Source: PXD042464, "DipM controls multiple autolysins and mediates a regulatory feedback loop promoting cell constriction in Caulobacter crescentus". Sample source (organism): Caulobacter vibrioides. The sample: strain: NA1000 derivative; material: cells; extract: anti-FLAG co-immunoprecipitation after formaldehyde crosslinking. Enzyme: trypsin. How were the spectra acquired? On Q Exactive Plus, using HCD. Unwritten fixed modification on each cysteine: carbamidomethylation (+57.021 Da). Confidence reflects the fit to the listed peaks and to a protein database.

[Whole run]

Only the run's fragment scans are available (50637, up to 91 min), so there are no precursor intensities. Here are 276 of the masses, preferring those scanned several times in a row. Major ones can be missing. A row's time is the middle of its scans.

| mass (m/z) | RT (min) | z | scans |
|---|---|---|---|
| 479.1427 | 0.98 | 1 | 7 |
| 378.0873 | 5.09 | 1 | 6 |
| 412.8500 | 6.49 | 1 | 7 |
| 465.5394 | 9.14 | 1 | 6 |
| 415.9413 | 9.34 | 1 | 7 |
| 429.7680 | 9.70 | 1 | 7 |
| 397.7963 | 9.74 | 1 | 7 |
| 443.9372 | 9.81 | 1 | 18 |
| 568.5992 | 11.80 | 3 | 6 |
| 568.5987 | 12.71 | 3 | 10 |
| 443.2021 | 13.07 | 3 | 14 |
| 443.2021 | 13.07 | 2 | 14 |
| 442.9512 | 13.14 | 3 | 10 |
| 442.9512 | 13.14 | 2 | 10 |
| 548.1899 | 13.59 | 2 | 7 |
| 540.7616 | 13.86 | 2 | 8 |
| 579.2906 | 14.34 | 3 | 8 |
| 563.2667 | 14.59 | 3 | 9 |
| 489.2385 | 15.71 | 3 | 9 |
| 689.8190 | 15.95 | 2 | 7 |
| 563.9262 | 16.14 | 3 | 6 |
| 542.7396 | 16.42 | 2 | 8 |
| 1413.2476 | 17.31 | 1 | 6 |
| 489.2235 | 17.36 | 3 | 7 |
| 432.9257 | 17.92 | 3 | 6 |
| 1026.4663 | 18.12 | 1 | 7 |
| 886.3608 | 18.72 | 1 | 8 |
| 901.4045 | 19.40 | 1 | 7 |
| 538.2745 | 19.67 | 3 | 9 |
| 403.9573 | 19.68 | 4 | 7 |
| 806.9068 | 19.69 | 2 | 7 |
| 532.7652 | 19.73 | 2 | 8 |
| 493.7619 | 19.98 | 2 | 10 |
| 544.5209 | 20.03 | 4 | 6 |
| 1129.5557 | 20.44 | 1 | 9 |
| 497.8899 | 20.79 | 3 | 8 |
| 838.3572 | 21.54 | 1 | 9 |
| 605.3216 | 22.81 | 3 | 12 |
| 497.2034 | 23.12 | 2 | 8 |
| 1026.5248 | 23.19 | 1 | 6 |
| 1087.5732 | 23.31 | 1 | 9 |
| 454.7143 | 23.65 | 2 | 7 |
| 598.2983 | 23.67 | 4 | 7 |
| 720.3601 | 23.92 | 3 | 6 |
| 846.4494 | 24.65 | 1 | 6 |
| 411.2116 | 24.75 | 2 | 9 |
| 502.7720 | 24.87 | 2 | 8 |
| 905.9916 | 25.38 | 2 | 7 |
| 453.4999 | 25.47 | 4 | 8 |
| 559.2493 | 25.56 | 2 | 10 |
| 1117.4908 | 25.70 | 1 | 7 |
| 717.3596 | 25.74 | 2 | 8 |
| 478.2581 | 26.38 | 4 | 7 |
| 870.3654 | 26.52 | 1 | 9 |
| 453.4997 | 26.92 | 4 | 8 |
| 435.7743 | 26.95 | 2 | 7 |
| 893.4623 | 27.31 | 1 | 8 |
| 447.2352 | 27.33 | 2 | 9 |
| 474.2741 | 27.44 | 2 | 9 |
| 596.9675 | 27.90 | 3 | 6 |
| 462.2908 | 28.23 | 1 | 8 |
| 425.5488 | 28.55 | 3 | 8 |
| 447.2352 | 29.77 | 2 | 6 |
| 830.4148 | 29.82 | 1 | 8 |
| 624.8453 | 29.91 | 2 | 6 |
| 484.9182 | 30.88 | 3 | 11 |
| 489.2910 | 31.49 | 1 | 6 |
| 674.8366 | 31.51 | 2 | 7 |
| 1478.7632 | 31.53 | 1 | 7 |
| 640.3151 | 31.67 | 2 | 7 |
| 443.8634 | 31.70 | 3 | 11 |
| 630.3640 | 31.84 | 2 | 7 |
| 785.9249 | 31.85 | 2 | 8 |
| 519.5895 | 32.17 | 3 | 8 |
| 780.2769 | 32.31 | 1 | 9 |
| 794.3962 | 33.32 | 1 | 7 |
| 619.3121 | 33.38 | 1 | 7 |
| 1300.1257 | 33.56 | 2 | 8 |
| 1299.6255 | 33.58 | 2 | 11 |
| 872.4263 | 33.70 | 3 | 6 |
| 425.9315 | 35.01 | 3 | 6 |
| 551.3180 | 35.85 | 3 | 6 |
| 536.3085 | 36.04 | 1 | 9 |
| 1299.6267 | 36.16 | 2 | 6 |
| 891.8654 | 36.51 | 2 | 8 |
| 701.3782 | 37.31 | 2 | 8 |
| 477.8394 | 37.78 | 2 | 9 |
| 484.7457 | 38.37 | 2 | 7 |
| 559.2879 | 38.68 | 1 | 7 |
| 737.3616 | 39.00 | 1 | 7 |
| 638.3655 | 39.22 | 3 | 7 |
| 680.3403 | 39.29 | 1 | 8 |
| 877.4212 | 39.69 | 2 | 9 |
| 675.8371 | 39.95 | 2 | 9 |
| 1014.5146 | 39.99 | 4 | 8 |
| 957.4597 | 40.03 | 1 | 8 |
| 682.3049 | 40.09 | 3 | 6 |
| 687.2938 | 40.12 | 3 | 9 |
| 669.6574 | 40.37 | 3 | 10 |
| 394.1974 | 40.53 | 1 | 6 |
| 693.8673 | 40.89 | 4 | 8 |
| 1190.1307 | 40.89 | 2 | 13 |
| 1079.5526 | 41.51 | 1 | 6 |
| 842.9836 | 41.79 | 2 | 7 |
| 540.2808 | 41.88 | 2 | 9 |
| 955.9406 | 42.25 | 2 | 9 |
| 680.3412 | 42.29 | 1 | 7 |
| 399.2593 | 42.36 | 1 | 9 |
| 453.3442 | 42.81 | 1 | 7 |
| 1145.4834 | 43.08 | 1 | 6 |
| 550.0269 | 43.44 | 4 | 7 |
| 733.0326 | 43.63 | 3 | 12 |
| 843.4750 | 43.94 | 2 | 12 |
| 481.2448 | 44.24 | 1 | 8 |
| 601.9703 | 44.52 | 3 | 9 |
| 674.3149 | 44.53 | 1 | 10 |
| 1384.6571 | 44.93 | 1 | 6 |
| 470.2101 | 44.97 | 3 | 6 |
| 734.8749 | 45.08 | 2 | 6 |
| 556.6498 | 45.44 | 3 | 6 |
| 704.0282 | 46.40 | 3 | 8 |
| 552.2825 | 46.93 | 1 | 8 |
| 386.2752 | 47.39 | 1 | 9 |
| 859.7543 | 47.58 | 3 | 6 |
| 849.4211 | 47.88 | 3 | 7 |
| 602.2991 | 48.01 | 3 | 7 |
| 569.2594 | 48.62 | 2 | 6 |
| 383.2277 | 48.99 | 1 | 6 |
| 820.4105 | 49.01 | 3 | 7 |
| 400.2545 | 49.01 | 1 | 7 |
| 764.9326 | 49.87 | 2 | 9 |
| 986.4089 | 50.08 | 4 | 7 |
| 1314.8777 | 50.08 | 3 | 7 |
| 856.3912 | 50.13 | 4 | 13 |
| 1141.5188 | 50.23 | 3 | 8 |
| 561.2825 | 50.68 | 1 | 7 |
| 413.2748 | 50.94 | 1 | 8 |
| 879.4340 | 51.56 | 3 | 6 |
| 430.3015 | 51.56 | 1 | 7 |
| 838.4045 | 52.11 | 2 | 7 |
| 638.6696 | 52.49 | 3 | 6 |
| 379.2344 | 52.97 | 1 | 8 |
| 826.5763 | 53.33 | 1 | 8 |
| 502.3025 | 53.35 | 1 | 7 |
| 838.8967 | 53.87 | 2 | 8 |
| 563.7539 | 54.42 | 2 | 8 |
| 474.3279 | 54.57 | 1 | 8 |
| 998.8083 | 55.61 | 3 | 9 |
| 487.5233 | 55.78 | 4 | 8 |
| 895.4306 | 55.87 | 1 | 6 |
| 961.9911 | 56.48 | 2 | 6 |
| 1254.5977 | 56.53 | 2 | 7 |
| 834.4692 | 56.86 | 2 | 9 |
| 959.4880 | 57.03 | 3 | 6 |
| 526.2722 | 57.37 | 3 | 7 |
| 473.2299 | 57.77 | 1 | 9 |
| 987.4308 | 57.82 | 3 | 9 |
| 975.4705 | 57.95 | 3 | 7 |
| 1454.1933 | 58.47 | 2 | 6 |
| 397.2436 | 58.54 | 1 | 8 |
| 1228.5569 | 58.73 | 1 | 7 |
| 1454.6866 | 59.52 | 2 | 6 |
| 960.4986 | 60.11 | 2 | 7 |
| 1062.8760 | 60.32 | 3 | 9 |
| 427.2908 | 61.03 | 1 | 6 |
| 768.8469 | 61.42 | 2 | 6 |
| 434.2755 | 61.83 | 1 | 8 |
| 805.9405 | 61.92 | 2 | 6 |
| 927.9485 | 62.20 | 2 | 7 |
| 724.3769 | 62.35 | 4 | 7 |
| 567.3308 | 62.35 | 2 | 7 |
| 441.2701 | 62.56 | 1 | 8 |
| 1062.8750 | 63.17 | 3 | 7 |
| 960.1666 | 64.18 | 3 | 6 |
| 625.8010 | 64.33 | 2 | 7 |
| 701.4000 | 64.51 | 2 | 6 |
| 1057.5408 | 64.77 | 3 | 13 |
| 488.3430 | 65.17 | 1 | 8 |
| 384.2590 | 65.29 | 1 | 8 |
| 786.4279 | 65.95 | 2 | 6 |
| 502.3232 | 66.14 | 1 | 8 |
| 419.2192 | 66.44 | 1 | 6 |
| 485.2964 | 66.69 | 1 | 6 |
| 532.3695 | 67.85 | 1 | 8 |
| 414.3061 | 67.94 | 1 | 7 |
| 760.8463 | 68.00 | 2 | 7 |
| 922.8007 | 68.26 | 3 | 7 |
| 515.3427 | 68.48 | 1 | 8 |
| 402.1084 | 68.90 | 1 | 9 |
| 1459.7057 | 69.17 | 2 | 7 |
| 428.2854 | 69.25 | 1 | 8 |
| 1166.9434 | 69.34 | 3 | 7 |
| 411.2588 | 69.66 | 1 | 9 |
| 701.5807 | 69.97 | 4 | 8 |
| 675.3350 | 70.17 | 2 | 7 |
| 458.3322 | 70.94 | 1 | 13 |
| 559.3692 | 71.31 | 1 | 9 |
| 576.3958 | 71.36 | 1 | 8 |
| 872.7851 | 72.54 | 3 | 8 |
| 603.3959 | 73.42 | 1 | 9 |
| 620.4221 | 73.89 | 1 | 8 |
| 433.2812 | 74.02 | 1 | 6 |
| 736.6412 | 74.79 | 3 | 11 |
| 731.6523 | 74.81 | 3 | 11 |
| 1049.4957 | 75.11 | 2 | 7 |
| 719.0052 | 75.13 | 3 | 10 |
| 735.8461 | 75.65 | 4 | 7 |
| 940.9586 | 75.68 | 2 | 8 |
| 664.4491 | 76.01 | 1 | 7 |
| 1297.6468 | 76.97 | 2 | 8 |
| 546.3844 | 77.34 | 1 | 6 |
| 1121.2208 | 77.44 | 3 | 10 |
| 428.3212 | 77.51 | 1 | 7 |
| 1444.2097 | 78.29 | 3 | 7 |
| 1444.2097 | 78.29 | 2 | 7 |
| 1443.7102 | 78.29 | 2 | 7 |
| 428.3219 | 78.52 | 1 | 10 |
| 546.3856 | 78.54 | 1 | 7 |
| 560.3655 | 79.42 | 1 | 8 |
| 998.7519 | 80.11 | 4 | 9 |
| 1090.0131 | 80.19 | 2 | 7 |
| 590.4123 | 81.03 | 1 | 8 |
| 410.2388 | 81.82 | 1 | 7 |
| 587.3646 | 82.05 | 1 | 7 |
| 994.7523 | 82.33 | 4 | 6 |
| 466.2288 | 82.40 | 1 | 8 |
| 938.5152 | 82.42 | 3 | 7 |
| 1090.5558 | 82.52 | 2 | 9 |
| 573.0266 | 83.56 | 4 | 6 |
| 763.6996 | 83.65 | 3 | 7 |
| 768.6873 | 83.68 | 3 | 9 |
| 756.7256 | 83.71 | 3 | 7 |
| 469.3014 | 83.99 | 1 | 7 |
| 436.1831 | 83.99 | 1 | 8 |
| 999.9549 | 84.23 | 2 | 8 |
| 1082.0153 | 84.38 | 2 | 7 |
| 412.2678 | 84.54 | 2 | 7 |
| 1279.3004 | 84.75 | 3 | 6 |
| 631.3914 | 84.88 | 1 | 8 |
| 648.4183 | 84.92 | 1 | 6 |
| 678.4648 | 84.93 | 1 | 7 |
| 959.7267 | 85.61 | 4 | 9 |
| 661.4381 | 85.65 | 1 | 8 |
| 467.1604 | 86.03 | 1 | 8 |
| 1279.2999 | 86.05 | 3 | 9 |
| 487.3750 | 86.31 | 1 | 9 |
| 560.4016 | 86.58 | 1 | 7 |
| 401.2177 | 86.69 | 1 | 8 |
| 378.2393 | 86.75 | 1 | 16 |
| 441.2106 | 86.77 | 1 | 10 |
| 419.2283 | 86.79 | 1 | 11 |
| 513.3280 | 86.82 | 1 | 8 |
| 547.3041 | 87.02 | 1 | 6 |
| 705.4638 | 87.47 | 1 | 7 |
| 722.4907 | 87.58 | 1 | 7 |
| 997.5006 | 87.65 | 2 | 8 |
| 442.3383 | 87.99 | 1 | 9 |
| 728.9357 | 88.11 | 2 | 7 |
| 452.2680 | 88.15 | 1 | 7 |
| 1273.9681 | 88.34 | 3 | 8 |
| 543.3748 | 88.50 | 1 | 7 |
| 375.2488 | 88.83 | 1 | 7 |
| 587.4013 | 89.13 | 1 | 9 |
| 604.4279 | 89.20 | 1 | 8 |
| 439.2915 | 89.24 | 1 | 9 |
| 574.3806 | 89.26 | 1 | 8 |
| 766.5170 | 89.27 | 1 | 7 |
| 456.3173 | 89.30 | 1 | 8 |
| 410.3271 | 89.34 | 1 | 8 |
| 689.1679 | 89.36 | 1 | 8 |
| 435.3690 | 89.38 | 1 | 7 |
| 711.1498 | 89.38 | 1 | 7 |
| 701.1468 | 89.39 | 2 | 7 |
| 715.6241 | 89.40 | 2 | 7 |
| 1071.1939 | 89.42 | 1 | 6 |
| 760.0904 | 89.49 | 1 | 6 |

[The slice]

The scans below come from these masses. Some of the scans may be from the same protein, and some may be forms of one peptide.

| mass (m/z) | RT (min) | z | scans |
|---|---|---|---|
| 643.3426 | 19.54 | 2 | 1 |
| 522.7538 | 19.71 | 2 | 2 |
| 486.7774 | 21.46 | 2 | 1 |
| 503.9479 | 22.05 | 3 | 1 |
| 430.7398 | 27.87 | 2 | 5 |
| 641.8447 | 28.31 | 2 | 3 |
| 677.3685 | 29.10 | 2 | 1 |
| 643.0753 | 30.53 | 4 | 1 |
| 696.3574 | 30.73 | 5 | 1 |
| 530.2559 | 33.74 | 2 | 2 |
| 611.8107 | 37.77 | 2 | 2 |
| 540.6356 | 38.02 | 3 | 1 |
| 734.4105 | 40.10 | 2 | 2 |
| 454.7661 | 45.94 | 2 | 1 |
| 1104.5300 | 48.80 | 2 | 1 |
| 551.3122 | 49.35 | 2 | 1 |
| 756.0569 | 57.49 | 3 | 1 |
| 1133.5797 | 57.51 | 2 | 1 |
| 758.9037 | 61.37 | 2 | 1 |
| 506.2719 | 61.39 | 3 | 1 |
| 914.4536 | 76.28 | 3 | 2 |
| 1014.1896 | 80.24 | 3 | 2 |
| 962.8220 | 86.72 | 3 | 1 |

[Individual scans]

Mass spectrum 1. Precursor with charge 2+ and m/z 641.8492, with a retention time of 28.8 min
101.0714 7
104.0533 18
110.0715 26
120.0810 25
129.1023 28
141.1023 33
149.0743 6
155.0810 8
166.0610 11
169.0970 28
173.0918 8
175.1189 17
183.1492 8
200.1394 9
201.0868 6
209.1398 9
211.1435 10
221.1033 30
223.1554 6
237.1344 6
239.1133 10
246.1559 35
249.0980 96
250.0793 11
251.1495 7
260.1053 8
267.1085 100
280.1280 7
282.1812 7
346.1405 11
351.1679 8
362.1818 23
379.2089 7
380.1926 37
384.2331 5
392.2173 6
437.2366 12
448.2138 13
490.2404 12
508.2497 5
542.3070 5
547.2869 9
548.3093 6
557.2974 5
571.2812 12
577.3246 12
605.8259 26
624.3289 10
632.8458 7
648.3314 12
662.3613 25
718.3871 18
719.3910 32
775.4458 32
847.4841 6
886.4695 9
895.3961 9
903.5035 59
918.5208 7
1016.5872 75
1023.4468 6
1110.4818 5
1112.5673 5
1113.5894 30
Suggested sequence: EHLQLNRPIY
Conf.: almost certain, 99%
Peaks accounted for: 101.0714 -> immonium Q; 110.0715 -> immonium H; 183.1492 -> PI-CO internal; 211.1435 -> PI internal; 223.1554 -> HL-CO internal; 239.1133 -> a2; 249.0980 -> b2-H2O; 251.1495 -> HL internal; 267.1085 -> b2; 362.1818 -> b3-H2O; 379.2089 -> HLQ internal; 380.1926 -> b3; 384.2331 -> LNR internal; 392.2173 -> y3; 437.2366 -> b7-H2O(2+); 490.2404 -> b4-H2O; 508.2497 -> b4; 542.3070 -> b9-H2O(2+); 577.3246 -> y9(2+); 632.8458 -> precursor-H2O(2+); 662.3613 -> y5; 775.4458 -> y6; 886.4695 -> y7-NH3; 903.5035 -> y7; 1016.5872 -> y8

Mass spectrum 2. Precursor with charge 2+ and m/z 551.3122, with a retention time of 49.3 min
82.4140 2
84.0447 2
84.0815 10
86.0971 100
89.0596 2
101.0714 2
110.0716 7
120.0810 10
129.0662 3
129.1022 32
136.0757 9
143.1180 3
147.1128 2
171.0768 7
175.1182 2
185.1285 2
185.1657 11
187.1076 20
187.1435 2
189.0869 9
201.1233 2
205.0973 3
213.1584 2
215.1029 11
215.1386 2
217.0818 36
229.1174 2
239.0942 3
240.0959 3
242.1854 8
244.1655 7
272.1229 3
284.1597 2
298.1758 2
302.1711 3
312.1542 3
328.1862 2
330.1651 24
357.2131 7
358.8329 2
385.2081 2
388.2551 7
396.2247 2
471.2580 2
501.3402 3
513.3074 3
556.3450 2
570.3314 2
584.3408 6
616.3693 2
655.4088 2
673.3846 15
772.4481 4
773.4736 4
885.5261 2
Suggested sequence: TDLVGDLKGLA
Conf.: almost certain, 99%
Peaks accounted for: 84.0815 -> immonium K-NH3; 86.0971 -> immonium L/I; 185.1285 -> y2-H2O; 185.1657 -> LV-CO internal; 189.0869 -> a2; 201.1233 -> DL-CO internal; 213.1584 -> LV internal; 217.0818 -> b2; 229.1174 -> DL internal; 242.1854 -> LK internal; 272.1229 -> VGD internal; 302.1711 -> a3; 312.1542 -> b3-H2O; 328.1862 -> y7-H2O(2+); 330.1651 -> b3; 357.2131 -> DLK internal; 385.2081 -> DLVG internal; 388.2551 -> y4; 501.3402 -> y5; 616.3693 -> y6; 673.3846 -> y7; 772.4481 -> y8; 885.5261 -> y9

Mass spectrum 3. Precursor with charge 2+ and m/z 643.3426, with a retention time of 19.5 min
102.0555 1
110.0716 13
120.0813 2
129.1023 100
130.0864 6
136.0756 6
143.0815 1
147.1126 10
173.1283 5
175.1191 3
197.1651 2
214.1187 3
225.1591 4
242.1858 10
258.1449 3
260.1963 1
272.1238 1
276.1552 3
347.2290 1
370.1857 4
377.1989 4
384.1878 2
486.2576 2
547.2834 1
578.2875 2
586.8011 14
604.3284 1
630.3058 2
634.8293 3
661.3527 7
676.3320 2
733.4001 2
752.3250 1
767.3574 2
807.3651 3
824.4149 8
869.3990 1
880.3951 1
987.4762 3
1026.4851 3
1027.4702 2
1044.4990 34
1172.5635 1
Suggested sequence: LKGYYGNLTEK
Conf.: almost certain, 99%
Peaks accounted for: 102.0555 -> immonium E; 129.1023 -> y1-H2O; 130.0864 -> y1-NH3; 136.0756 -> immonium Y; 147.1126 -> y1; 225.1591 -> b2-NH3; 242.1858 -> b2; 258.1449 -> y2-H2O; 276.1552 -> y2; 377.1989 -> y3; 578.2875 -> y10-NH3(2+); 586.8011 -> y10(2+); 604.3284 -> y5; 634.8293 -> precursor-NH3(2+); 661.3527 -> y6; 824.4149 -> y7; 987.4762 -> y8; 1026.4851 -> y9-H2O; 1027.4702 -> y9-NH3; 1044.4990 -> y9

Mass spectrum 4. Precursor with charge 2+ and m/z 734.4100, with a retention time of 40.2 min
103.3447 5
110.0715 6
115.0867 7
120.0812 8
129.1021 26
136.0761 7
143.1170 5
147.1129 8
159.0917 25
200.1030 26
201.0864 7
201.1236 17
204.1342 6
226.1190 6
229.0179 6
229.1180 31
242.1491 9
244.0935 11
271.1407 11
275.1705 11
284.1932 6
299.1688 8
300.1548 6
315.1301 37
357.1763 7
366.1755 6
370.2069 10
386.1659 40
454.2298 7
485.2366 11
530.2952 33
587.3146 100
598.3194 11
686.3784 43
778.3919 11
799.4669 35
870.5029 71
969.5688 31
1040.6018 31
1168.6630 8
Suggested sequence: IDAGAAVALVGPSAAGK
Conf.: almost certain, 99%
Peaks accounted for: 129.1021 -> y1-H2O; 147.1129 -> y1; 200.1030 -> AGA internal; 201.1236 -> a2; 204.1342 -> y2; 229.1180 -> b2; 242.1491 -> AAV internal; 244.0935 -> DAG internal; 271.1407 -> AGAA internal; 275.1705 -> y3; 299.1688 -> GAAV internal; 300.1548 -> b3; 315.1301 -> DAGA internal; 357.1763 -> b4; 530.2952 -> y6; 587.3146 -> y7; 598.3194 -> b7; 686.3784 -> y8; 799.4669 -> y9; 870.5029 -> y10; 969.5688 -> y11; 1040.6018 -> y12; 1168.6630 -> y14

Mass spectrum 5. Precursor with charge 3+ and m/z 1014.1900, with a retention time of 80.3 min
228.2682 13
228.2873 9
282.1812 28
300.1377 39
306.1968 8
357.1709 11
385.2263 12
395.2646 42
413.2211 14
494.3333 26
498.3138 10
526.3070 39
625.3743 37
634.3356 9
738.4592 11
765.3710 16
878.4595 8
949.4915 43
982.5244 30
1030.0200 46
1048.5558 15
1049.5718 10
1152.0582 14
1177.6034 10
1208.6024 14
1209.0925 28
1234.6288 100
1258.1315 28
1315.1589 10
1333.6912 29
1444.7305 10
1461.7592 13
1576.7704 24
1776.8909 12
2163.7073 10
Suggested sequence: MPALLVLDEPNASLDQVGEVALMEAMKR
Conf.: almost certain, 99%
Peaks accounted for: 282.1812 -> PAL internal; 300.1377 -> b3; 385.2263 -> a4; 395.2646 -> PALL internal; 413.2211 -> b4; 494.3333 -> PALLV internal; 498.3138 -> a5; 526.3070 -> b5; 625.3743 -> b6; 634.3356 -> y5; 738.4592 -> b7; 765.3710 -> y6; 878.4595 -> y7; 949.4915 -> y8; 982.5244 -> b9; 1030.0200 -> y19(2+); 1048.5558 -> y9; 1152.0582 -> y21(2+); 1177.6034 -> y10; 1208.6024 -> y22(2+); 1234.6288 -> y11; 1258.1315 -> y23(2+); 1333.6912 -> y12; 1444.7305 -> y13-NH3; 1461.7592 -> y13; 1576.7704 -> y14; 1776.8909 -> y16

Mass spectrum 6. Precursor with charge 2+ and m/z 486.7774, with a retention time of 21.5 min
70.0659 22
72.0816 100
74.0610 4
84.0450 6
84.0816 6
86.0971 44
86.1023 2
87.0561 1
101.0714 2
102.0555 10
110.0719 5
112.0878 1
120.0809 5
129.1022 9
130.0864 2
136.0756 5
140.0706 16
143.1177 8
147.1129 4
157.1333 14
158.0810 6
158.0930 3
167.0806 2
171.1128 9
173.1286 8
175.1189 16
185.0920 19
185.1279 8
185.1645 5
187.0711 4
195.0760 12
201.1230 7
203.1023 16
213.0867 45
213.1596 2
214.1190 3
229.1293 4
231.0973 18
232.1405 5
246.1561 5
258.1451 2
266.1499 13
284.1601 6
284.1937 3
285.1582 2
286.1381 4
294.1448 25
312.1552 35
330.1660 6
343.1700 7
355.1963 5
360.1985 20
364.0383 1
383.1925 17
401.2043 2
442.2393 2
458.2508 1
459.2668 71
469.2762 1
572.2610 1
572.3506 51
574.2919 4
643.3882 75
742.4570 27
Suggested sequence: ETVAIVNAR
Conf.: almost certain, 99%
Peaks accounted for: 72.0816 -> immonium V; 74.0610 -> immonium T; 84.0450 -> immonium E-H2O; 86.0971 -> immonium L/I; 87.0561 -> immonium N; 102.0555 -> a1; 112.0878 -> immonium R-NH3; 143.1177 -> VA-CO internal; 157.1333 -> AI-CO internal; 158.0930 -> y1-NH3; 171.1128 -> VA internal; 173.1286 -> TV-CO internal; 175.1189 -> y1; 185.1279 -> AI internal; 185.1645 -> IV-CO internal; 201.1230 -> TV internal; 203.1023 -> a2; 213.0867 -> b2-H2O; 213.1596 -> IV internal; 214.1190 -> VN internal; 229.1293 -> y2-NH3; 231.0973 -> b2; 246.1561 -> y2; 285.1582 -> VNA internal; 312.1552 -> b3-H2O; 330.1660 -> b3; 343.1700 -> y3-NH3; 360.1985 -> y3; 383.1925 -> b4-H2O; 401.2043 -> b4; 442.2393 -> y4-NH3; 459.2668 -> y4; 572.3506 -> y5; 643.3882 -> y6; 742.4570 -> y7

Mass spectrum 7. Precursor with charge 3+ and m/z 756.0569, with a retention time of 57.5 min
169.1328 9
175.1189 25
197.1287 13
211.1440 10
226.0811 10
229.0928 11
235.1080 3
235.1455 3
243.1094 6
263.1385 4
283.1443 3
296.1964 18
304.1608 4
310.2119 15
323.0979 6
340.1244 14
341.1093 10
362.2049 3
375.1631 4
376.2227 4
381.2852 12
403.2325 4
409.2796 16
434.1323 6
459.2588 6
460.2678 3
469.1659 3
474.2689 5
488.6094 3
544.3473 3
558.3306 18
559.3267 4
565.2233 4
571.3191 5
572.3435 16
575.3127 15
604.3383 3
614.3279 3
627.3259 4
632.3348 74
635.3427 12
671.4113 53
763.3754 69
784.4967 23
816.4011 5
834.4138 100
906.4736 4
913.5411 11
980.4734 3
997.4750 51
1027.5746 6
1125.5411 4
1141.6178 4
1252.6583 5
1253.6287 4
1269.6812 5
Suggested sequence: LPVVYVIENNQYAMGTAVER
Conf.: almost certain, 99%
Peaks accounted for: 169.1328 -> PV-CO internal; 175.1189 -> y1; 197.1287 -> PV internal; 211.1440 -> b2; 229.0928 -> NN internal; 235.1080 -> YA internal; 235.1455 -> VY-CO internal; 243.1094 -> NQ internal; 263.1385 -> VY internal; 296.1964 -> PVV internal; 304.1608 -> y2; 310.2119 -> b3; 362.2049 -> VVY internal; 376.2227 -> YVI internal; 381.2852 -> a4; 403.2325 -> y3; 409.2796 -> b4; 459.2588 -> PVVY internal; 474.2689 -> y4; 544.3473 -> a5; 558.3306 -> PVVYV internal; 572.3435 -> b5; 575.3127 -> y5; 614.3279 -> y6-H2O; 632.3348 -> y6; 671.4113 -> b6; 763.3754 -> y7; 784.4967 -> b7; 816.4011 -> y8-H2O; 834.4138 -> y8; 913.5411 -> b8; 997.4750 -> y9; 1027.5746 -> b9; 1125.5411 -> y10; 1141.6178 -> b10; 1252.6583 -> b11-NH3; 1269.6812 -> b11

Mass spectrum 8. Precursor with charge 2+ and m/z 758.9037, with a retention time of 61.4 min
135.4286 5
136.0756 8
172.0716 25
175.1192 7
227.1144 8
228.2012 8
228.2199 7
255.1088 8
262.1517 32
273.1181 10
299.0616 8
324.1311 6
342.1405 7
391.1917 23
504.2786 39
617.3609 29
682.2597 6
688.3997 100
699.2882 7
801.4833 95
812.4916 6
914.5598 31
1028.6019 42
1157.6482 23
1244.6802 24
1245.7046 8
Suggested sequence: GNTSENLIALLESR
Conf.: almost certain, 99%
Peaks accounted for: 172.0716 -> b2; 175.1192 -> y1; 255.1088 -> b3-H2O; 262.1517 -> y2; 273.1181 -> b3; 342.1405 -> b4-H2O; 391.1917 -> y3; 504.2786 -> y4; 617.3609 -> y5; 688.3997 -> y6; 699.2882 -> b7-NH3; 801.4833 -> y7; 914.5598 -> y8; 1028.6019 -> y9; 1157.6482 -> y10; 1244.6802 -> y11

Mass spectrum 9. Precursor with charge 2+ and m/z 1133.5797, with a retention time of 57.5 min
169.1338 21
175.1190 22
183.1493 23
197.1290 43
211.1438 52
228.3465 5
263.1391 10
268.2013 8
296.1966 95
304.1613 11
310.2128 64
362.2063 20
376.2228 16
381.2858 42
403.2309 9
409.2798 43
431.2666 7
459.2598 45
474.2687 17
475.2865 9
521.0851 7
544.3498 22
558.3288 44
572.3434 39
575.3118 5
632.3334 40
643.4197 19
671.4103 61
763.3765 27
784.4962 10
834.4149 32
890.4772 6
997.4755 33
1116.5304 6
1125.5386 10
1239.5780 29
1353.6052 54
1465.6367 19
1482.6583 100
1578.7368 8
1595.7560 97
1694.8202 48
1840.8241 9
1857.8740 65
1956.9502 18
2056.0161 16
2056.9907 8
Same neutral mass as scan 7, at another charge and at about the same time. Recurring here: that scan's y3, y4, y5, y6, y7, y8, y9 and y10.
Suggested sequence: LPVVYVIENNQYAMGTAVER
Conf.: almost certain, 99%
Peaks accounted for: 169.1338 -> PV-CO internal; 175.1190 -> y1; 183.1493 -> a2; 197.1290 -> PV internal; 211.1438 -> b2; 263.1391 -> VY internal; 296.1966 -> PVV internal; 304.1613 -> y2; 310.2128 -> b3; 362.2063 -> VVY internal; 376.2228 -> YVI internal; 381.2858 -> a4; 403.2309 -> y3; 409.2798 -> b4; 459.2598 -> PVVY internal; 474.2687 -> y4; 544.3498 -> a5; 558.3288 -> PVVYV internal; 572.3434 -> b5; 575.3118 -> y5; 632.3334 -> y6; 643.4197 -> a6; 671.4103 -> b6; 763.3765 -> y7; 784.4962 -> b7; 834.4149 -> y8; 997.4755 -> y9; 1125.5386 -> y10; 1239.5780 -> y11; 1353.6052 -> y12; 1465.6367 -> y13-NH3; 1482.6583 -> y13; 1578.7368 -> y14-NH3; 1595.7560 -> y14; 1694.8202 -> y15; 1857.8740 -> y16; 1956.9502 -> y17; 2056.0161 -> y18

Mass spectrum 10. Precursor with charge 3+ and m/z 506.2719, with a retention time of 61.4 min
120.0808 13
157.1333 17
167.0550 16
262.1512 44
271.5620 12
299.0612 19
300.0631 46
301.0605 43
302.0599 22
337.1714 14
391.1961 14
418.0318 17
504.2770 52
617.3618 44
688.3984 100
Same neutral mass as scan 8, at another charge and at about the same time. Recurring here: that scan's y2, y3, y4, y5 and y6.
Suggested sequence: GNTSENLIALLESR
Conf.: highly likely, 90%
Peaks accounted for: 262.1512 -> y2; 391.1961 -> y3; 504.2770 -> y4; 617.3618 -> y5; 688.3984 -> y6

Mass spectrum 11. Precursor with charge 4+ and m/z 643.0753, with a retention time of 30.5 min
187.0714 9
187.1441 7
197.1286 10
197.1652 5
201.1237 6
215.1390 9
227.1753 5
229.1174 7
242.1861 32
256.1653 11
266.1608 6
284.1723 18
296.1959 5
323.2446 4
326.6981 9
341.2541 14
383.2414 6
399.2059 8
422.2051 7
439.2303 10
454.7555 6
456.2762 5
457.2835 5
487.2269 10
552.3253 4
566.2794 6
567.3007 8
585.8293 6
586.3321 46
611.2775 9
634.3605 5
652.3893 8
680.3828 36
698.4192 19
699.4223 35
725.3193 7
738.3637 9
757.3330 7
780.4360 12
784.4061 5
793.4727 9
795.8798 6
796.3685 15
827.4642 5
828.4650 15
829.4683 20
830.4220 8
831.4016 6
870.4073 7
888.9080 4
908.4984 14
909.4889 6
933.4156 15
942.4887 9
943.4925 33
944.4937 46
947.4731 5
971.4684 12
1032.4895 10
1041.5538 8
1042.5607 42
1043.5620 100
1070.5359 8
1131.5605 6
Suggested sequence: GAGGRPALLDADGSSIVVHANPDDHK
Conf.: almost certain, 99%
Peaks accounted for: 266.1608 -> y2-H2O; 284.1723 -> y2; 399.2059 -> b5; 454.7555 -> b10(2+); 566.2794 -> y10(2+); 567.3007 -> b7; 611.2775 -> y5; 652.3893 -> a8; 680.3828 -> b8; 725.3193 -> y6; 738.3637 -> y14(2+); 793.4727 -> b9; 795.8798 -> y15(2+); 796.3685 -> y7; 831.4016 -> y16(2+); 888.9080 -> y17(2+); 908.4984 -> b10; 933.4156 -> y8; 1032.4895 -> y9; 1131.5605 -> y10

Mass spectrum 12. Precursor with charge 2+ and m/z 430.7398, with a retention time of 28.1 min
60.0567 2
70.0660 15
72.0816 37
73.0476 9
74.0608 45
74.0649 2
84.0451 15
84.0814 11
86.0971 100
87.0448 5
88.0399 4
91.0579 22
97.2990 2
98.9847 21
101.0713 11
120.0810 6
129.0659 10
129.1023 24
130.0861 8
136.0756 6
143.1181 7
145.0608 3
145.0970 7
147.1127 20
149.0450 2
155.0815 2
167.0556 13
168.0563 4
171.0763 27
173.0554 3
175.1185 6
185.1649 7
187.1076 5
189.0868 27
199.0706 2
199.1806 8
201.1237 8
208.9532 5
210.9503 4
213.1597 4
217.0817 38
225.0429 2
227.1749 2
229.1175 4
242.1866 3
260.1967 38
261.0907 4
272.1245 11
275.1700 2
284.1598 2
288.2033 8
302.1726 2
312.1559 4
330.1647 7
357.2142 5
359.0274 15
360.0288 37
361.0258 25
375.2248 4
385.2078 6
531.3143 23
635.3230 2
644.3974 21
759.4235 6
Compared with scan 2, the neutral mass is about 241.14 Da lighter. The peaks in common include that scan's b2 and b3. Moved by the same mass: scan 2's y4 to 147.1127 (y1 here), y5 to 260.1967 (y2 here), y6 to 375.2248 (y3 here), y8 to 531.3143 (y5 here).
Suggested sequence: TDLVGDLK
Conf.: almost certain, 99%
Peaks accounted for: 72.0816 -> immonium V; 74.0608 -> a1; 84.0814 -> immonium K-NH3; 86.0971 -> immonium L/I; 88.0399 -> immonium D; 129.1023 -> y1-H2O; 130.0861 -> y1-NH3; 145.0608 -> GD-CO internal; 147.1127 -> y1; 173.0554 -> GD internal; 185.1649 -> LV-CO internal; 189.0868 -> a2; 199.0706 -> b2-H2O; 201.1237 -> DL-CO internal; 213.1597 -> LV internal; 217.0817 -> b2; 229.1175 -> DL internal; 242.1866 -> y2-H2O; 260.1967 -> y2; 272.1245 -> VGD internal; 302.1726 -> a3; 312.1559 -> b3-H2O; 330.1647 -> b3; 357.2142 -> y3-H2O; 375.2248 -> y3; 385.2078 -> DLVG internal; 531.3143 -> y5; 644.3974 -> y6; 759.4235 -> y7

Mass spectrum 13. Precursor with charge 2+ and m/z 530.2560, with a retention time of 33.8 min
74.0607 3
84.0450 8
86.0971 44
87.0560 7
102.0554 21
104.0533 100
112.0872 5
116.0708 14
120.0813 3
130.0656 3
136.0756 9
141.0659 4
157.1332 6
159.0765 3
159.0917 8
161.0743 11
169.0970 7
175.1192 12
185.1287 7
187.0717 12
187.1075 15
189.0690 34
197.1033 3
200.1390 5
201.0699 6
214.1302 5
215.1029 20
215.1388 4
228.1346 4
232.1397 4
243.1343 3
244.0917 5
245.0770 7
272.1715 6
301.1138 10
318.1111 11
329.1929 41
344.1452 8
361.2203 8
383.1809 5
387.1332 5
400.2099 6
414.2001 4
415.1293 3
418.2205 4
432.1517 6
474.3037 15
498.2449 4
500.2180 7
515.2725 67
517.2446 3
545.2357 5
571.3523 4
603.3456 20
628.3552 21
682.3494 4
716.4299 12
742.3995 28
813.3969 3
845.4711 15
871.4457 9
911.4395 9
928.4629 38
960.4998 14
Suggested sequence: MGENLWGRP
Conf.: almost certain, 99%
Peaks accounted for: 84.0450 -> immonium E-H2O; 86.0971 -> immonium L/I; 87.0560 -> immonium N; 102.0554 -> immonium E; 104.0533 -> immonium M; 112.0872 -> immonium R-NH3; 116.0708 -> y1; 159.0765 -> GE-CO internal; 159.0917 -> immonium W; 161.0743 -> a2; 187.0717 -> GE internal; 189.0690 -> b2; 200.1390 -> NL-CO internal; 214.1302 -> GR internal; 228.1346 -> NL internal; 244.0917 -> EN internal; 272.1715 -> y2; 301.1138 -> GEN internal; 318.1111 -> b3; 329.1929 -> y3; 400.2099 -> WGR internal; 414.2001 -> GENL internal; 415.1293 -> b4-NH3; 432.1517 -> b4; 498.2449 -> y4-NH3; 515.2725 -> y4; 517.2446 -> a5; 545.2357 -> b5; 628.3552 -> y5; 742.3995 -> y6; 871.4457 -> y7; 911.4395 -> y8-NH3; 928.4629 -> y8

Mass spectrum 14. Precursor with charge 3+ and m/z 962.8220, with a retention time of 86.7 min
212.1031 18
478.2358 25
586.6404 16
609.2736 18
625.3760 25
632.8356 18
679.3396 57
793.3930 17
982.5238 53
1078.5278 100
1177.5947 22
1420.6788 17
Suggested sequence: MPALLVLDEPNASLDQVGEVALMEAMK picked at isotope +2
Conf.: highly likely, 85%
Could also be: other - less likely, 15%
Peaks accounted for: 212.1031 -> PN internal; 478.2358 -> y4; 609.2736 -> y5; 625.3760 -> b6; 793.3930 -> y7; 982.5238 -> b9; 1078.5278 -> y10; 1177.5947 -> y11; 1420.6788 -> y13

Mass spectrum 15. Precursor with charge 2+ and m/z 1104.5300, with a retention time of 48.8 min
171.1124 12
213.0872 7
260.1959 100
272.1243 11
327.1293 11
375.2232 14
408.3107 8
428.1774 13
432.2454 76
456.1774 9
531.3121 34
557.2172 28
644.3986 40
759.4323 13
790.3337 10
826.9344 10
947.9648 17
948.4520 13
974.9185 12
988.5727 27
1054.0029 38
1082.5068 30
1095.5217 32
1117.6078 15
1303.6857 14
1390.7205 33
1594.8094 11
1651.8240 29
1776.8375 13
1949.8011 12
Compared with scan 12, this peptide measures about 1347.58 Da heavier. Shared peaks include scan 12's y2, y3, y5, y6 and y7.
Suggested sequence: TPDNEGGFSWEKTDLVGDLK
Conf.: almost certain, 99%
Peaks accounted for: 171.1124 -> a2; 213.0872 -> PD internal; 260.1959 -> y2; 272.1243 -> VGD internal; 327.1293 -> PDN internal; 375.2232 -> y3; 428.1774 -> b4; 432.2454 -> y4; 531.3121 -> y5; 557.2172 -> b5; 644.3986 -> y6; 759.4323 -> y7; 947.9648 -> y17(2+); 974.9185 -> b18(2+); 988.5727 -> y9; 1054.0029 -> y19(2+); 1095.5217 -> precursor-H2O(2+); 1117.6078 -> y10; 1303.6857 -> y11; 1390.7205 -> y12; 1594.8094 -> y14; 1651.8240 -> y15

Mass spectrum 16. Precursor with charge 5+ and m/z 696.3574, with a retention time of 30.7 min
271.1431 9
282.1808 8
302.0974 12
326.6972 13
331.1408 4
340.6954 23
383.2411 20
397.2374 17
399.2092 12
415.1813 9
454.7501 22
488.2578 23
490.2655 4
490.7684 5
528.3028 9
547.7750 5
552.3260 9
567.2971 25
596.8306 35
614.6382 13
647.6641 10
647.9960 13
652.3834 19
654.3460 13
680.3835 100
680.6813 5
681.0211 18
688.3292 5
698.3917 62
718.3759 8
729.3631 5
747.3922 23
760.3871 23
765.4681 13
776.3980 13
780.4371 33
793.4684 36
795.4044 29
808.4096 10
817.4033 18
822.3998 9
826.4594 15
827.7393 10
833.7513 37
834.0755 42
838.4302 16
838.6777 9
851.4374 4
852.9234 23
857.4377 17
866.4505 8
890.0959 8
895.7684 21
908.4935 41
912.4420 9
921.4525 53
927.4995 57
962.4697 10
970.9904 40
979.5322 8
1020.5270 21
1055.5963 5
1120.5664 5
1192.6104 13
Compared with scan 11, the neutral mass is about 908.48 Da heavier. Recurring here: scan 11's b5, b7, b8, b9, b10 and b10(2+). Moved by the same mass, divided by the ion's charge: scan 11's y10(2+) to 1020.5270 (y20(2+) here), y14(2+) to 1192.6104 (y24(2+) here).
Suggested sequence: GAGGRPALLDADGSSIVVHANPDDHKTQPIGGAGAR
Conf.: almost certain, 99%
Peaks accounted for: 282.1808 -> PAL internal; 302.0974 -> DAD internal; 340.6954 -> b8(2+); 397.2374 -> b9(2+); 399.2092 -> b5; 415.1813 -> LDAD internal; 454.7501 -> b10(2+); 488.2578 -> y6; 490.2655 -> b11(2+); 490.7684 -> b11(2+) iso1; 528.3028 -> y11(2+); 547.7750 -> b12(2+); 567.2971 -> b7; 596.8306 -> y12(2+); 614.6382 -> y18(3+); 647.6641 -> y19(3+); 647.9960 -> y19(3+) iso1; 654.3460 -> y13(2+); 680.3835 -> b8; 680.6813 -> y20(3+); 698.3917 -> y8; 718.3759 -> y21(3+); 747.3922 -> y22(3+); 760.3871 -> y15(2+); 765.4681 -> a9; 776.3980 -> y23(3+); 793.4684 -> b9; 795.4044 -> y24(3+); 808.4096 -> b25(3+); 817.4033 -> y16(2+); 826.4594 -> y9; 833.7513 -> y25(3+); 852.9234 -> y17(2+); 857.4377 -> y26(3+); 895.7684 -> y27(3+); 908.4935 -> b10; 912.4420 -> y18-H2O(2+); 921.4525 -> y18(2+); 927.4995 -> y10; 962.4697 -> y19-NH3(2+); 970.9904 -> y19(2+); 979.5322 -> b11; 1020.5270 -> y20(2+); 1055.5963 -> y11; 1120.5664 -> y22(2+); 1192.6104 -> y24(2+)

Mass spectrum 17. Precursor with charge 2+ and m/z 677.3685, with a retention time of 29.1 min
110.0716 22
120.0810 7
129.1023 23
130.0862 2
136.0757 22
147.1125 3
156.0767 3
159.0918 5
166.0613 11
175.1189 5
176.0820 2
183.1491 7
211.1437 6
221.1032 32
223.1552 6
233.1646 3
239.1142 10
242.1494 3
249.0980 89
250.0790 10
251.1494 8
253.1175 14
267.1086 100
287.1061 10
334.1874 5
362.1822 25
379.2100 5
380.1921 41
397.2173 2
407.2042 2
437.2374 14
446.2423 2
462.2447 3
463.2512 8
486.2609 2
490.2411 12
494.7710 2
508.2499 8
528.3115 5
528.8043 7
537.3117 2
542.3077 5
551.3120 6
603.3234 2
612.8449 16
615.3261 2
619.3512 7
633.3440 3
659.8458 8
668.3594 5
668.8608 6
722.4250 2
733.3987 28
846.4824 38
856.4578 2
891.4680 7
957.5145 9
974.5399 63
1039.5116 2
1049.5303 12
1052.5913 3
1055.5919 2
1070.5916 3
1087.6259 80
Relative to scan 1, the neutral mass is about 71.04 Da heavier. Shared peaks include that scan's b2, b3 and b4. Moved by the same mass: scan 1's y3 to 463.2512 (y4 here), y5 to 733.3987 (y6 here), y6 to 846.4824 (y7 here), y7 to 974.5399 (y8 here), y8 to 1087.6259 (y9 here).
Suggested sequence: EHLQLNRPIYA
Conf.: almost certain, 99%
Peaks accounted for: 110.0716 -> immonium H; 136.0757 -> immonium Y; 183.1491 -> PI-CO internal; 211.1437 -> PI internal; 223.1552 -> HL-CO internal; 239.1142 -> a2; 242.1494 -> LQ internal; 249.0980 -> b2-H2O; 251.1494 -> HL internal; 253.1175 -> y2; 267.1086 -> b2; 362.1822 -> b3-H2O; 379.2100 -> HLQ internal; 380.1921 -> b3; 437.2374 -> b7-H2O(2+); 446.2423 -> b7(2+); 463.2512 -> y4; 486.2609 -> b8-NH3(2+); 490.2411 -> b4-H2O; 494.7710 -> b8(2+); 508.2499 -> b4; 542.3077 -> b9-H2O(2+); 551.3120 -> b9(2+); 603.3234 -> b5-H2O; 612.8449 -> y10(2+); 619.3512 -> y5; 668.3594 -> precursor-H2O(2+); 668.8608 -> precursor-H2O(2+) iso1; 733.3987 -> y6; 846.4824 -> y7; 957.5145 -> y8-NH3; 974.5399 -> y8; 1070.5916 -> y9-NH3; 1087.6259 -> y9

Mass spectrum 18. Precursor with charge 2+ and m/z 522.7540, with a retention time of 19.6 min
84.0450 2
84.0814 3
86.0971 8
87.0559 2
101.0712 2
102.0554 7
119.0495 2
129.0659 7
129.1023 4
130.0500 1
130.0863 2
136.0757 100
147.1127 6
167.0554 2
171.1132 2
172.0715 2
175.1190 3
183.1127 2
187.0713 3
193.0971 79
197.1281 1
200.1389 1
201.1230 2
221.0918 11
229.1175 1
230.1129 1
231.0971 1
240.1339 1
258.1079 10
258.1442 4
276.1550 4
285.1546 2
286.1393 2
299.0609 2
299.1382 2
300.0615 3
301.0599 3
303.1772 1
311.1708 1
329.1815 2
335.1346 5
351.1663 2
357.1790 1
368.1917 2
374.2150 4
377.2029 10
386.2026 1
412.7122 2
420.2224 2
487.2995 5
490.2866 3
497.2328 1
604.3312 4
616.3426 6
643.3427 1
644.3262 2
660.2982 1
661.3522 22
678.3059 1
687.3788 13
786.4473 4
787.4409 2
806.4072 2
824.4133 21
Relative to scan 3, this peptide measures about 241.18 Da lighter. The peaks in common include that scan's y1, y2, y3, y5, y6 and y7.
Suggested sequence: GYYGNLTEK
Conf.: almost certain, 99%
Peaks accounted for: 84.0450 -> immonium E-H2O; 84.0814 -> immonium K-NH3; 86.0971 -> immonium L/I; 87.0559 -> immonium N; 102.0554 -> immonium E; 129.1023 -> y1-H2O; 130.0863 -> y1-NH3; 136.0757 -> immonium Y; 147.1127 -> y1; 172.0715 -> GN internal; 193.0971 -> a2; 221.0918 -> b2; 231.0971 -> TE internal; 258.1442 -> y2-H2O; 276.1550 -> y2; 285.1546 -> GNL internal; 311.1708 -> NLT-H2O internal; 329.1815 -> NLT internal; 335.1346 -> YGN internal; 377.2029 -> y3; 386.2026 -> GNLT internal; 412.7122 -> y7(2+); 490.2866 -> y4; 604.3312 -> y5; 643.3427 -> y6-H2O; 644.3262 -> y6-NH3; 661.3522 -> y6; 806.4072 -> y7-H2O; 824.4133 -> y7

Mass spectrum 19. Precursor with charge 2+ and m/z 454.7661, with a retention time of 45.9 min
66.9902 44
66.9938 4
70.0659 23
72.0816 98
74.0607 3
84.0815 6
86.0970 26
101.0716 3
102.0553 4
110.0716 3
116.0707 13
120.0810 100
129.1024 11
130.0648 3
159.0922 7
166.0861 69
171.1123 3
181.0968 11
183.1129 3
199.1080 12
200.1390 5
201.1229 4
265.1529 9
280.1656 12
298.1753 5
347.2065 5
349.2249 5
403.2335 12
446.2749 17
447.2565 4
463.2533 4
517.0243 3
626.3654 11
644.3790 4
Suggested sequence: AKFVPTVF
Conf.: almost certain, 98%
Peaks accounted for: 70.0659 -> immonium P; 72.0816 -> immonium V; 74.0607 -> immonium T; 84.0815 -> immonium K-NH3; 120.0810 -> immonium F; 166.0861 -> y1; 171.1123 -> PT-CO internal; 181.0968 -> PT-H2O internal; 183.1129 -> b2-NH3; 199.1080 -> PT internal; 200.1390 -> b2; 201.1229 -> TV internal; 265.1529 -> y2; 280.1656 -> VPT-H2O internal; 298.1753 -> VPT internal; 347.2065 -> b3; 446.2749 -> b4; 463.2533 -> y4; 626.3654 -> b6-H2O; 644.3790 -> b6

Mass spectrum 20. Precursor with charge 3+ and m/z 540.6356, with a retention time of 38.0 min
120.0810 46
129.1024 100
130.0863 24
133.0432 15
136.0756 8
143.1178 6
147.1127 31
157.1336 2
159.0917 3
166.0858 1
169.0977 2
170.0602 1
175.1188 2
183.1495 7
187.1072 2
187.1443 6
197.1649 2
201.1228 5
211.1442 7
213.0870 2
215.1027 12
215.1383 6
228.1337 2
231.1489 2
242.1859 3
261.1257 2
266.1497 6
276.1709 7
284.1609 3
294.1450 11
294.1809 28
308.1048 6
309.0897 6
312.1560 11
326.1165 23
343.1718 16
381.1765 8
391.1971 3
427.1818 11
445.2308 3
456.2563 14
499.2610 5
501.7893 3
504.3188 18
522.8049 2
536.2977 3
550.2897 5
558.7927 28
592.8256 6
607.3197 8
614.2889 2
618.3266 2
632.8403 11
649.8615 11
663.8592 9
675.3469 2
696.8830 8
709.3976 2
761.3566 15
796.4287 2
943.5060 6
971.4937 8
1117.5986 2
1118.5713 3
Suggested sequence: GGLKFDGVARDPIFK
Conf.: almost certain, 99%
Peaks accounted for: 120.0810 -> immonium F; 129.1024 -> y1-H2O; 130.0863 -> y1-NH3; 147.1127 -> y1; 228.1337 -> b3; 276.1709 -> y2-H2O; 294.1809 -> y2; 343.1718 -> ARD internal; 391.1971 -> KFD internal; 501.7893 -> y9(2+); 504.3188 -> y4; 558.7927 -> b11(2+); 607.3197 -> b12(2+); 618.3266 -> b6; 632.8403 -> y11(2+); 663.8592 -> b13(2+); 675.3469 -> b7; 696.8830 -> y12(2+); 1117.5986 -> y10

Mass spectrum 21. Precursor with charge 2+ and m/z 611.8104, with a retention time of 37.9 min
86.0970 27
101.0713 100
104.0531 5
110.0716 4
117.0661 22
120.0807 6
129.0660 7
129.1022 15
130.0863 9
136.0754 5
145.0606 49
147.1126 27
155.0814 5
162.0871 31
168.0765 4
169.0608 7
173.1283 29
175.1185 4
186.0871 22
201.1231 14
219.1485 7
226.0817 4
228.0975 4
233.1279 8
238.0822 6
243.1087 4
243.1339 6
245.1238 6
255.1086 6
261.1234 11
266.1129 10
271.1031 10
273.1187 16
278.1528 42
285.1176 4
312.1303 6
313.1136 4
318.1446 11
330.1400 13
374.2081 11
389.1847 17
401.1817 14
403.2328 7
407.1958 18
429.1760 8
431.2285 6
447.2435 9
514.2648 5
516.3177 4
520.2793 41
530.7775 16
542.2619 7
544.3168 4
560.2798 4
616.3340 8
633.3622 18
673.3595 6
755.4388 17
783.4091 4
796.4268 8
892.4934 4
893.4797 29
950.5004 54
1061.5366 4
Suggested sequence: SGQGPYILEMK
Conf.: almost certain, 99%
Peaks accounted for: 86.0970 -> immonium L/I; 101.0713 -> immonium Q; 104.0531 -> immonium M; 117.0661 -> a2; 129.1022 -> y1-H2O; 130.0863 -> y1-NH3; 136.0754 -> immonium Y; 145.0606 -> b2; 147.1126 -> y1; 155.0814 -> GP internal; 186.0871 -> GQ internal; 243.1087 -> GQG internal; 243.1339 -> LE internal; 245.1238 -> a3; 255.1086 -> b3-H2O; 261.1234 -> y2-NH3; 273.1187 -> b3; 278.1528 -> y2; 312.1303 -> b4-H2O; 313.1136 -> b4-NH3; 318.1446 -> GPY internal; 330.1400 -> b4; 374.2081 -> PYI internal; 389.1847 -> y3-H2O; 407.1958 -> y3; 431.2285 -> GPYI internal; 447.2435 -> y7(2+); 520.2793 -> y4; 530.7775 -> y9-H2O(2+); 616.3340 -> y5-NH3; 633.3622 -> y5; 796.4268 -> y6; 893.4797 -> y7; 950.5004 -> y8; 1061.5366 -> y9-NH3

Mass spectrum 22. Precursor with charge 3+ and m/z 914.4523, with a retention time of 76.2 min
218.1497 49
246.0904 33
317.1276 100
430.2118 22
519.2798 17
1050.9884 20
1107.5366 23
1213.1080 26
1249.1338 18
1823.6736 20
Suggested sequence: NMALVLEAVASNERDFAEYVSVDAK
Conf.: about even, 60%
Could also be: other - about even, 40%
Peaks accounted for: 218.1497 -> y2; 246.0904 -> b2; 317.1276 -> b3; 430.2118 -> b4; 519.2798 -> y5; 1213.1080 -> y22(2+)

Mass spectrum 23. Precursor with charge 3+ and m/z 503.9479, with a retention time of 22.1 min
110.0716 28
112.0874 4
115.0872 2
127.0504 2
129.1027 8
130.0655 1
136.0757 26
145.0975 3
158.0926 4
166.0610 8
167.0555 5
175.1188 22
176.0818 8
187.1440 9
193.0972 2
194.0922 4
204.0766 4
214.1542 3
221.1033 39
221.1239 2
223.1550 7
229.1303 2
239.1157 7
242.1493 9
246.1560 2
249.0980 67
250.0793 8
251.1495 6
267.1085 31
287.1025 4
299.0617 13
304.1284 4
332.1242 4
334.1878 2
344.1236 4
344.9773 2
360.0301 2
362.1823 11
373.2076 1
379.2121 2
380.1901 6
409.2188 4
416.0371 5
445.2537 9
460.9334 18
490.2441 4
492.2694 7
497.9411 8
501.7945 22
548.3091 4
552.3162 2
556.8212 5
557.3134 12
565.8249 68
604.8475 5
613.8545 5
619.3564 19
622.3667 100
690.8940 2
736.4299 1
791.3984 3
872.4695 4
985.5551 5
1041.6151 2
Relative to scan 17, this peptide measures about 156.10 Da heavier. Shared peaks include that scan's b2 and b3. Moved by the same mass, divided by the ion's charge: that scan's y2 to 409.2188 (y3 here), y4 to 619.3564 (y5 here), y10(2+) to 690.8940 (y11(2+) here).
Suggested sequence: EHLQLNRPIYAR
Conf.: almost certain, 99%
Peaks accounted for: 110.0716 -> immonium H; 112.0874 -> immonium R-NH3; 136.0757 -> immonium Y; 158.0926 -> y1-NH3; 175.1188 -> y1; 214.1542 -> LQ-CO internal; 223.1550 -> HL-CO internal; 229.1303 -> y2-NH3; 239.1157 -> a2; 242.1493 -> LQ internal; 246.1560 -> y2; 249.0980 -> b2-H2O; 251.1495 -> HL internal; 267.1085 -> b2; 362.1823 -> b3-H2O; 380.1901 -> b3; 409.2188 -> y3; 445.2537 -> y7(2+); 460.9334 -> y11(3+); 490.2441 -> b4-H2O; 497.9411 -> precursor-H2O(3+); 501.7945 -> y8(2+); 557.3134 -> y9-NH3(2+); 565.8249 -> y9(2+); 613.8545 -> y10-NH3(2+); 619.3564 -> y5; 622.3667 -> y10(2+); 690.8940 -> y11(2+); 872.4695 -> y7-NH3; 985.5551 -> y8-NH3

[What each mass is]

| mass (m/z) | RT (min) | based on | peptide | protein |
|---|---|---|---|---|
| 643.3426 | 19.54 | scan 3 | LKGYYGNLTEK | rpsD |
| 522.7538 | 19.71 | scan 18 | GYYGNLTEK | rpsD |
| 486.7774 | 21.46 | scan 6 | ETVAIVNAR | Imidazolonepropionase related amidohydrolase (A0A0H3C8U8) |
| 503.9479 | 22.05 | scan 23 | EHLQLNRPIYAR | metK |
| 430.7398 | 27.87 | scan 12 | TDLVGDLK | metK |
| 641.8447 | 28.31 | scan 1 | EHLQLNRPIY | metK |
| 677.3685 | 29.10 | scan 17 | EHLQLNRPIYA | metK |
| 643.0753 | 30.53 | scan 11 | GAGGRPALLDADGSSIVVHANPDDHK | sodC |
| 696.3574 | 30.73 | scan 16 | GAGGRPALLDADGSSIVVHANPDDHKTQPIGGAGAR | sodC |
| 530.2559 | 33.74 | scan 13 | MGENLWGRP | rpsD |
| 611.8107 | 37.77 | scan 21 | SGQGPYILEMK | pdhA |
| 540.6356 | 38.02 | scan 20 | GGLKFDGVARDPIFK | rsaD |
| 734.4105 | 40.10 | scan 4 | IDAGAAVALVGPSAAGK | rsaD |
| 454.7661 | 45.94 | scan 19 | AKFVPTVF | rpsD |
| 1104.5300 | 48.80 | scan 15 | TPDNEGGFSWEKTDLVGDLK | metK |
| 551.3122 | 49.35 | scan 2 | TDLVGDLKGLA | metK |
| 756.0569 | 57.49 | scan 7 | LPVVYVIENNQYAMGTAVER | pdhA |
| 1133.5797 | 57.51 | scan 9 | LPVVYVIENNQYAMGTAVER | pdhA |
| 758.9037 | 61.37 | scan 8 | GNTSENLIALLESR | rpsD |
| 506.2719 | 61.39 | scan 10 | GNTSENLIALLESR | rpsD |
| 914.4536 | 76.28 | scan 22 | NMALVLEAVASNERDFAEYVSVDAK (uncertain) | rpsD, if the peptide is right |
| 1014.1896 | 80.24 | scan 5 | MPALLVLDEPNASLDQVGEVALMEAMKR | rsaD |
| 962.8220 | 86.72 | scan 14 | MPALLVLDEPNASLDQVGEVALMEAMK picked at isotope +2 | rsaD |

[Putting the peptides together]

- Scans 1, 2, 12, 15, 17 and 23: 6 peptides of Methionine adenosyltransferase (metK, A0A0H3C5U2). These scans cover residues 364-375 and 385-407 of its 407 residues.
- Scans 3, 8, 10, 13, 18 and 19: 5 peptides of Small ribosomal subunit protein uS4 (rpsD, B8H053). These scans cover residues 15-23, 58-68, 82-95 and 103-110 of its 205 residues. Scan 22 may belong here too.
- Scans 4, 5, 14 and 20: 4 peptides of Type I protein secretion ATP-binding protein RsaD (rsaD, A0A0H3C5F7). These scans cover residues 88-102, 354-370 and 484-511 of its 578 residues.
- Scans 7, 9 and 21: 2 peptides of Pyruvate dehydrogenase E1 component subunit alpha (pdhA, A0A0H3C8U6). These scans cover residues 185-204 and 246-256 of its 343 residues.
- Scans 11 and 16: 2 peptides of Superoxide dismutase [Cu-Zn] (sodC, P20379). These scans cover residues 132-167 of its 174 residues.